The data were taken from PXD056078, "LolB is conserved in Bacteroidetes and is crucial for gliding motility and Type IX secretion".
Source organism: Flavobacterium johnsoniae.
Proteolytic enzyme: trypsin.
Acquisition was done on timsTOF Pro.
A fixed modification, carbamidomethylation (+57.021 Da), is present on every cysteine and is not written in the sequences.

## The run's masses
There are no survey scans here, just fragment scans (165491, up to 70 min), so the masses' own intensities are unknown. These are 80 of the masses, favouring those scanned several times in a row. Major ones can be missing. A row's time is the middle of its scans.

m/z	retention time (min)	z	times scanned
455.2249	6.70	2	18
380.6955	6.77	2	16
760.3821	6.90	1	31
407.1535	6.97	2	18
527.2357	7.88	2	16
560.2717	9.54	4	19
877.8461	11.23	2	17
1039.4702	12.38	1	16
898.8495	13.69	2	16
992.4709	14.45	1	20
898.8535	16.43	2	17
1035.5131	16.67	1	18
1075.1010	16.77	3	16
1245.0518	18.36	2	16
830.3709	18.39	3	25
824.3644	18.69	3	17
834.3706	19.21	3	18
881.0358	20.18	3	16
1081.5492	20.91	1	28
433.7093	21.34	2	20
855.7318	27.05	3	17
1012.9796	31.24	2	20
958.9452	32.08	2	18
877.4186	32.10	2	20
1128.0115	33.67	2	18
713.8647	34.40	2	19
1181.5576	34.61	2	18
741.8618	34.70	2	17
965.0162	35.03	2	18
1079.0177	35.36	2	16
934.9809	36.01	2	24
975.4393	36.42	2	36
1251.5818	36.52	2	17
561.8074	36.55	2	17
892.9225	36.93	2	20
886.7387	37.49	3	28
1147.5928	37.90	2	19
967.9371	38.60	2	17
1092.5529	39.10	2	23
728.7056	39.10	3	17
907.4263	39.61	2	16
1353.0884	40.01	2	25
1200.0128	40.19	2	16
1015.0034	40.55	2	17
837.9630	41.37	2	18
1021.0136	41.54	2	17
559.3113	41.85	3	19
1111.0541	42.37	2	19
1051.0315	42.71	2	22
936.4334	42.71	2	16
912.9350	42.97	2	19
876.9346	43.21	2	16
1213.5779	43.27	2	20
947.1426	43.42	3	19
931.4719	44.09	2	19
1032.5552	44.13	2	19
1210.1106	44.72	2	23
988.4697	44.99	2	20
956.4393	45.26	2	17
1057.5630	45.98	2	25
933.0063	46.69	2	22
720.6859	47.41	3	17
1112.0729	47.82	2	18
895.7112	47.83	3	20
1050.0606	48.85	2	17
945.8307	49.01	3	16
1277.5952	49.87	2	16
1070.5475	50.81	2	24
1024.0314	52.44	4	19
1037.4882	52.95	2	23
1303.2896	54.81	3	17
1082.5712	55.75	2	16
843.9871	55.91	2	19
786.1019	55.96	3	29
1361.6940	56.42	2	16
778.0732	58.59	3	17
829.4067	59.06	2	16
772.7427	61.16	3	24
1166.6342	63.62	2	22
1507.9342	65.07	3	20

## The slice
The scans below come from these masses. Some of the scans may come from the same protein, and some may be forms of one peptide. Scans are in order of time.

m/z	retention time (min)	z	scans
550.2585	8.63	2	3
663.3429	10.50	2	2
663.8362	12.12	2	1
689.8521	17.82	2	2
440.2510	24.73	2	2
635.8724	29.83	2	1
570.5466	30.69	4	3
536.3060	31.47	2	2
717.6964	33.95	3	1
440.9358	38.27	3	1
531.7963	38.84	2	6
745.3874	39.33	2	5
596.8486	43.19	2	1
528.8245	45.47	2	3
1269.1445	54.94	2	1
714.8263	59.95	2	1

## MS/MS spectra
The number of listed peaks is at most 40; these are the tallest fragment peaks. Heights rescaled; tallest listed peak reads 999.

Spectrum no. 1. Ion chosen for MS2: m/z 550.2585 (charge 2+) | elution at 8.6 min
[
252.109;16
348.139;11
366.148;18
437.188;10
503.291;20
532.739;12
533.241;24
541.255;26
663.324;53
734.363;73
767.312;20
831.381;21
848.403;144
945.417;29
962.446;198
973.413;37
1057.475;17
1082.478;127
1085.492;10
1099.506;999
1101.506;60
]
Leading candidate: HNNACGLASR - confident
Source protein: Bifunctional purine biosynthesis protein PurH (purH, A0A1M5GMY3)
Annotated peaks:
252.109,b2
348.139,b3-H2O
366.148,b3
437.188,b4
503.291,y5
541.255,precursor-H2O++
663.324,y6
734.363,y7
831.381,y8-NH3
848.403,y8
945.417,y9-NH3
962.446,y9
1099.506,precursor

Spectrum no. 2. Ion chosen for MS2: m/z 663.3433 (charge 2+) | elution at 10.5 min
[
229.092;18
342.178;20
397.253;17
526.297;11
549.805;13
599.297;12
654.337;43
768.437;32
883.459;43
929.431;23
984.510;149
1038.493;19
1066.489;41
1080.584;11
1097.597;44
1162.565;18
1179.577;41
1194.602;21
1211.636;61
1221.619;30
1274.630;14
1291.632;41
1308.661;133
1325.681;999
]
Leading candidate: NNITDNKEHLK - confident
Source protein: Bifunctional purine biosynthesis protein PurH (purH, A0A1M5GMY3)
Annotated peaks:
229.092,b2
342.178,b3
397.253,y3
526.297,y4
654.337,precursor-H2O++
768.437,y6
883.459,y7
929.431,b8
984.510,y8
1038.493,a9
1066.489,b9
1080.584,y9-NH3
1097.597,y9
1162.565,b10-NH3
1179.577,b10
1194.602,y10-NH3
1211.636,y10
1325.681,precursor

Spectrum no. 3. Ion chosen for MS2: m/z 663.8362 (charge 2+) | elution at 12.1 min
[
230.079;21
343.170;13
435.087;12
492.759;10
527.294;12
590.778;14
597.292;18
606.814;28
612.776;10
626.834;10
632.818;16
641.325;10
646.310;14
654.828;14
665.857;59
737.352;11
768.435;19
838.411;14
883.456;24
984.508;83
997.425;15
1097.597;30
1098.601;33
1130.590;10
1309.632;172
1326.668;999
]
Against scan 2, the neutral mass is about 0.99 Da heavier. Shared peaks include that scan's y6, y7, y8 and y9. Shifted by that mass: that scan's b2 to 230.079.
Leading candidate: NN[Deamidated]ITDNKEHLK - probable
Source protein: Bifunctional purine biosynthesis protein PurH (purH, A0A1M5GMY3)
Annotated peaks:
230.079,b2
492.759,y8++
590.778,b10++
606.814,y10++
654.828,precursor-H2O++
768.435,y6
883.456,y7
984.508,y8
1097.597,y9
1098.601,y9 13C
1326.668,precursor

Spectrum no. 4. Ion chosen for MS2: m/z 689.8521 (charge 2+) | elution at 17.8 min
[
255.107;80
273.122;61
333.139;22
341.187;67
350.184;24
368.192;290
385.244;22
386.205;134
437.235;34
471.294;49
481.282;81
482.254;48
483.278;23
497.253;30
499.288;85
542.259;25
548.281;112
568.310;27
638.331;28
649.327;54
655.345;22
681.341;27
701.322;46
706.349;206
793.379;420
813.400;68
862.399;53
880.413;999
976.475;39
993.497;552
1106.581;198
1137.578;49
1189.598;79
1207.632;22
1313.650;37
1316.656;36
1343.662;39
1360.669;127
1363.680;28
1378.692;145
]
Leading candidate: NGTLISSGTGQTSR - confident
Source protein: Bifunctional purine biosynthesis protein PurH (purH, A0A1M5GMY3)
Annotated peaks:
255.107,b3-H2O
273.122,b3
333.139,int. SSGT
368.192,b4-H2O
385.244,int. GTLI
386.205,b4
471.294,a5
481.282,b5-H2O
497.253,y10++
499.288,b5
548.281,y5
568.310,b6-H2O
649.327,y6
655.345,b7-H2O
681.341,precursor-NH3++
706.349,y7
793.379,y8
862.399,y9-H2O
880.413,y9
976.475,y10-NH3
993.497,y10
1106.581,y11
1207.632,y12
1378.692,precursor

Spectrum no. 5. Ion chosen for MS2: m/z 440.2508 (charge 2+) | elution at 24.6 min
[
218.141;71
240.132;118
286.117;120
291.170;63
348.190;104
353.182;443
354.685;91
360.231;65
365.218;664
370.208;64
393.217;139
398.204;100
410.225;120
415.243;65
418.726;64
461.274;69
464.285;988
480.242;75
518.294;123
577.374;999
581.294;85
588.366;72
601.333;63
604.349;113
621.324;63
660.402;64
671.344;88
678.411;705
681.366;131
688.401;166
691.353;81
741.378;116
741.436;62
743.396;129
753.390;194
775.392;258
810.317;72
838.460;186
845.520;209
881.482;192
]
Leading candidate: SNTIVFAK - confident
Source protein: Bifunctional purine biosynthesis protein PurH (purH, A0A1M5GMY3)
Annotated peaks:
348.190,y3-NH3
360.231,int. IVF
365.218,y3
398.204,b4-H2O
461.274,int. TIVF
464.285,y4
577.374,y5
660.402,y6-H2O
678.411,y6

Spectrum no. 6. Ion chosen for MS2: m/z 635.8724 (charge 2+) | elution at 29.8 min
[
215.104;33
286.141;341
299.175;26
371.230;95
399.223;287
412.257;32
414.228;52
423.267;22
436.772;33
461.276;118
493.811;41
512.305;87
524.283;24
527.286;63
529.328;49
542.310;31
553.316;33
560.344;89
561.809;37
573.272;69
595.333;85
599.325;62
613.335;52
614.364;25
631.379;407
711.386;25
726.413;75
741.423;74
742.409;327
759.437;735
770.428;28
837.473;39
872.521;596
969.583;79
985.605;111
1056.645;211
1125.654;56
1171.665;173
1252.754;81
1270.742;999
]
Leading candidate: VDALIQAVDKAK - confident
Source protein: Bifunctional purine biosynthesis protein PurH (purH, A0A1M5GMY3)
Annotated peaks:
215.104,b2
286.141,b3
371.230,a4
399.223,b4
412.257,int. IQAV
436.772,y8++
461.276,y4
512.305,b5
560.344,y5
631.379,y6
741.423,y7-H2O
742.409,y7-NH3
759.437,y7
872.521,y8
985.605,y9
1056.645,y10
1171.665,y11
1270.742,precursor

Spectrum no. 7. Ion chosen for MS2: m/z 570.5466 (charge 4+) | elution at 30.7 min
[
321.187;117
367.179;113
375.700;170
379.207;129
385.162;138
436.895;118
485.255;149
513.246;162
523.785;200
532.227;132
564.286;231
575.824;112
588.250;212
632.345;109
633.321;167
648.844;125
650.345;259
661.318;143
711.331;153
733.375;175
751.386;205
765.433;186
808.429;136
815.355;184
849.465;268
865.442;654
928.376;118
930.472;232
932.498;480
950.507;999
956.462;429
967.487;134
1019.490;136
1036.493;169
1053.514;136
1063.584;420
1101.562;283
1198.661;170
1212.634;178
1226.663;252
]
Leading candidate: KLHEQNVTLYSTGGTQDFIK - confident
Source protein: Bifunctional purine biosynthesis protein PurH (purH, A0A1M5GMY3)
Annotated peaks:
367.179,b6-NH3++
375.700,b6++
523.785,b9-NH3++
632.345,y5-H2O
633.321,y5-NH3
648.844,b11-NH3++
650.345,y5
733.375,b6-NH3
751.386,y6
808.429,y7
849.465,b7
865.442,y8
932.498,b8-H2O
950.507,b8
1019.490,y18++
1036.493,y10-NH3
1053.514,y10
1063.584,b9
1198.661,a10
1226.663,b10

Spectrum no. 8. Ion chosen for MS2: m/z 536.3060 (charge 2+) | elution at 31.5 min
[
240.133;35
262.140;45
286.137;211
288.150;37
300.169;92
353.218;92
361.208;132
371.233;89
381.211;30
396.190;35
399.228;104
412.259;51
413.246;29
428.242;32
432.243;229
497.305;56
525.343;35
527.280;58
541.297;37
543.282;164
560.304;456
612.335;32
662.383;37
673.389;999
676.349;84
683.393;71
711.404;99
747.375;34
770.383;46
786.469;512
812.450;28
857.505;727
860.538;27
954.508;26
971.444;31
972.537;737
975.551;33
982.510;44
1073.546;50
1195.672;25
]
Against scan 6, the neutral mass is about 199.13 Da lighter. Recurring here: that scan's b3 and b4. Shifted by that mass: that scan's y4 to 262.140 (y2 here), y5 to 361.208 (y3 here), y6 to 432.243 (y4 here), y7 to 560.304 (y5 here), y8 to 673.389 (y6 here).
Leading candidate: VDALIQAVDK - confident
Source protein: Bifunctional purine biosynthesis protein PurH (purH, A0A1M5GMY3)
Annotated peaks:
262.140,y2
286.137,b3
361.208,y3
381.211,b4-H2O
399.228,b4
412.259,int. IQAV
432.243,y4
543.282,y5-NH3
560.304,y5
673.389,y6
711.404,b7
786.469,y7
857.505,y8
972.537,y9

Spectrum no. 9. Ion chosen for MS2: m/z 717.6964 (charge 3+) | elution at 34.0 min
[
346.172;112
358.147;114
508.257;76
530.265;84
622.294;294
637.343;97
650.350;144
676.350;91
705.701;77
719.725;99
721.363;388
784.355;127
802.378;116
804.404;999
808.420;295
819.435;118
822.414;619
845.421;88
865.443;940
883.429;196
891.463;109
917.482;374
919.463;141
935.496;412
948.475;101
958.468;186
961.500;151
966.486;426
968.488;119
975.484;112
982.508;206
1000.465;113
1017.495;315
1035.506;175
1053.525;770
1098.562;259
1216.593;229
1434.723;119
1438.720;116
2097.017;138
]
Against scan 7, the neutral mass is about 128.09 Da lighter. Shared peaks include that scan's y5, y7, y8 and y10. Moved by the same mass: that scan's b7 to 721.363 (b6 here), b8 to 822.414 (b7 here), b9 to 935.496 (b8 here), b10 to 1098.562 (b9 here).
Leading candidate: LHEQNVTLYSTGGTQDFIK - confident
Source protein: Bifunctional purine biosynthesis protein PurH (purH, A0A1M5GMY3)
Annotated peaks:
508.257,b4
622.294,b5
650.350,y5
721.363,b6
804.404,b7-H2O
808.420,y7
822.414,b7
865.443,y8
917.482,b8-H2O
935.496,b8
948.475,y9-H2O
966.486,y9
1035.506,y10-H2O
1053.525,y10
1098.562,b9
1216.593,y11

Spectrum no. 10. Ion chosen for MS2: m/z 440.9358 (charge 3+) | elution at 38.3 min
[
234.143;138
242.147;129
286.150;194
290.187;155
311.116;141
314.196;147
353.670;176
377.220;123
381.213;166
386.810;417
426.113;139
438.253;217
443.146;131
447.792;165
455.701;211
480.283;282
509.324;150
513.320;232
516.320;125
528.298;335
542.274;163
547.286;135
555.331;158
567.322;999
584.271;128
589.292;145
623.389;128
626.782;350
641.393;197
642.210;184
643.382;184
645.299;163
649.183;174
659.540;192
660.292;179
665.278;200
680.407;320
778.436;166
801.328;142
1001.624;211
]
Leading candidate: KIQSALISVFSK - probable
Source protein: Bifunctional purine biosynthesis protein PurH (purH, A0A1M5GMY3)
Annotated peaks:
234.143,y2
381.213,y3
480.283,y4
567.322,y5
623.389,b6-H2O
641.393,b6
680.407,y6

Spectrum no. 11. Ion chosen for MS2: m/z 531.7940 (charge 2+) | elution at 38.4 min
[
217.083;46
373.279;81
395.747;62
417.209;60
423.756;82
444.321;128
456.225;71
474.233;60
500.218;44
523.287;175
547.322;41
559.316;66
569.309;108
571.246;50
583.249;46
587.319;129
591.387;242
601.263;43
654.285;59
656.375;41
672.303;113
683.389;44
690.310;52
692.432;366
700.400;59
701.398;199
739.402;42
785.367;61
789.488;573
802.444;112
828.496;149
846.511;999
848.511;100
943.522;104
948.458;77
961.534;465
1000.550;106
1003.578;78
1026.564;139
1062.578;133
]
Leading candidate: TDGPTFAILK - confident
Source protein: Bifunctional purine biosynthesis protein PurH (purH, A0A1M5GMY3)
Annotated peaks:
217.083,b2
373.279,y3
423.756,y8++
444.321,y4
523.287,precursor-NH3++
591.387,y5
601.263,b6-H2O
672.303,b7-H2O
690.310,b7
692.432,y6
789.488,y7
828.496,y8-H2O
846.511,y8
943.522,y9-H2O
961.534,y9
1062.578,precursor

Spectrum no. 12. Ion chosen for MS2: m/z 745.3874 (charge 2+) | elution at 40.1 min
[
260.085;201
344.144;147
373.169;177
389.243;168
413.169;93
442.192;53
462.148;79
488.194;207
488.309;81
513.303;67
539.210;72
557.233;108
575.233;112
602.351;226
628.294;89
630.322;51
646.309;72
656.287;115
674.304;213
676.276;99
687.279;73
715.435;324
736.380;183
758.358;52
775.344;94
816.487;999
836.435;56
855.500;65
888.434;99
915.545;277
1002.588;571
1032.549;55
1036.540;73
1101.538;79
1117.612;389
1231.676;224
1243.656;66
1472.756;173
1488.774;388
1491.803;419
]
Leading candidate: no confident match

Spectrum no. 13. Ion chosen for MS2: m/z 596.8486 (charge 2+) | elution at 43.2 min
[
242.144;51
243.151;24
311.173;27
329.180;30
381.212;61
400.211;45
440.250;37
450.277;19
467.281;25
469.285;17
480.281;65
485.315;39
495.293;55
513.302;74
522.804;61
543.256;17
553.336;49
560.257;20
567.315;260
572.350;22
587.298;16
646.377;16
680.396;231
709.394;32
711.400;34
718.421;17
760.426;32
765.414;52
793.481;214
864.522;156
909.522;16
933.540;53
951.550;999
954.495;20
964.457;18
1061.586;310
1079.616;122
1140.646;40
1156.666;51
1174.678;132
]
Against scan 10, this peptide measures about 128.10 Da lighter. Recurring here: that scan's y3, y4, y5 and y6. Moved by the same mass: scan 10's b6 to 513.302 (b5 here).
Leading candidate: IQSALISVFSK - confident
Source protein: Bifunctional purine biosynthesis protein PurH (purH, A0A1M5GMY3)
Annotated peaks:
311.173,b3-H2O
329.180,b3
381.212,y3
480.281,y4
495.293,b5-H2O
513.302,b5
567.315,y5
680.396,y6
793.481,y7
864.522,y8
933.540,y9-H2O
951.550,y9
1061.586,y10-H2O
1079.616,y10

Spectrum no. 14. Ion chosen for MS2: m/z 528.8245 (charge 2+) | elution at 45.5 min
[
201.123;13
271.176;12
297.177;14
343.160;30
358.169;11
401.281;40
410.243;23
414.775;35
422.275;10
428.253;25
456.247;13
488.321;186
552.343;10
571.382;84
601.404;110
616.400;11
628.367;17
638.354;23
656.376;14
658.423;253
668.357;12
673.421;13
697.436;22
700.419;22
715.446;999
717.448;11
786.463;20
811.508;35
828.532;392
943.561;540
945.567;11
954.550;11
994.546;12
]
Leading candidate: IDIGGISLIR - confident
Source protein: Bifunctional purine biosynthesis protein PurH (purH, A0A1M5GMY3)
Annotated peaks:
201.123,a2
271.176,y2-NH3
343.160,int. DIGG
414.775,y8++
428.253,a5
456.247,b5
488.321,y4
601.404,y5
638.354,b7-H2O
658.423,y6
697.436,y7-H2O
715.446,y7
811.508,y8-NH3
828.532,y8
943.561,y9

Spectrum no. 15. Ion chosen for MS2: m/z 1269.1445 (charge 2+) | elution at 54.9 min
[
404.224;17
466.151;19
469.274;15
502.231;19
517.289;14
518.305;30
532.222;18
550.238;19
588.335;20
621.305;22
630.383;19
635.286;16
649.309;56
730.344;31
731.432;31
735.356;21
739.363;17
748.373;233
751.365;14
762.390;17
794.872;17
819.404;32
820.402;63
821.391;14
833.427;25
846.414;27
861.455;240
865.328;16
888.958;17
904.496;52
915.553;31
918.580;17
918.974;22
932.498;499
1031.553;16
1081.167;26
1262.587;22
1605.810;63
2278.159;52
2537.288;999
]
Leading candidate: LFCEVVIAPAYDDEAITILQEK - probable
Source protein: Bifunctional purine biosynthesis protein PurH (purH, A0A1M5GMY3)
Annotated peaks:
532.222,b4-H2O
550.238,b4
621.305,a5
630.383,y5
649.309,b5
731.432,y6
748.373,b6
861.455,b7
904.496,a8
915.553,y8
932.498,b8
1605.810,y14
2537.288,precursor

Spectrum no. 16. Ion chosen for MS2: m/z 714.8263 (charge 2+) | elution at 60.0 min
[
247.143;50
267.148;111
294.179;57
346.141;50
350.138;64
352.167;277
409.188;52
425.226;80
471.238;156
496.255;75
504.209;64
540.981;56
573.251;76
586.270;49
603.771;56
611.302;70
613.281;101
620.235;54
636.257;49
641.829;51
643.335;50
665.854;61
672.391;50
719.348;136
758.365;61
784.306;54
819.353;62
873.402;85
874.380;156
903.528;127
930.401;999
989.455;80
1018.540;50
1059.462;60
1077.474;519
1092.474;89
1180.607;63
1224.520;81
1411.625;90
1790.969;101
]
Leading candidate: GFFFGDFDAMFK - probable
Source protein: Bifunctional purine biosynthesis protein PurH (purH, A0A1M5GMY3)
Annotated peaks:
294.179,y2
352.167,b3
425.226,y3
496.255,y4
603.771,y10-H2O++
758.365,y6
930.401,y8
1059.462,y9-H2O
1077.474,y9
1224.520,y10

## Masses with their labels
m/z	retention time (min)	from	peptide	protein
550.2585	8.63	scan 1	HNNACGLASR	purH
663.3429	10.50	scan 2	NNITDNKEHLK	purH
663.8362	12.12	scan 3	NN[Deamidated]ITDNKEHLK	purH
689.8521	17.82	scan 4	NGTLISSGTGQTSR	purH
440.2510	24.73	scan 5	SNTIVFAK	purH
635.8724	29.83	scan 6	VDALIQAVDKAK	purH
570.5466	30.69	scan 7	KLHEQNVTLYSTGGTQDFIK	purH
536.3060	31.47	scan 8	VDALIQAVDK	purH
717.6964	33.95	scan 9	LHEQNVTLYSTGGTQDFIK	purH
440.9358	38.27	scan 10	KIQSALISVFSK	purH
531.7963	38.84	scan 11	TDGPTFAILK	purH
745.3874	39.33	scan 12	unknown	-
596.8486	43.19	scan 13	IQSALISVFSK	purH
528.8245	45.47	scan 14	IDIGGISLIR	purH
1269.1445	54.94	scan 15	LFCEVVIAPAYDDEAITILQEK	purH
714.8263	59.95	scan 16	GFFFGDFDAMFK	purH

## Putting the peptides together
- Scans 1, 2, 3, 4, 5, 6, 7, 8, 9, 10, 11, 13, 14, 15 and 16: 14 peptides of Bifunctional purine biosynthesis protein PurH (purH, A0A1M5GMY3). These scans cover residues 15-26, 35-54, 136-145, 231-242, 269-288, 328-349, 380-390 and 417-450 of its 517 residues.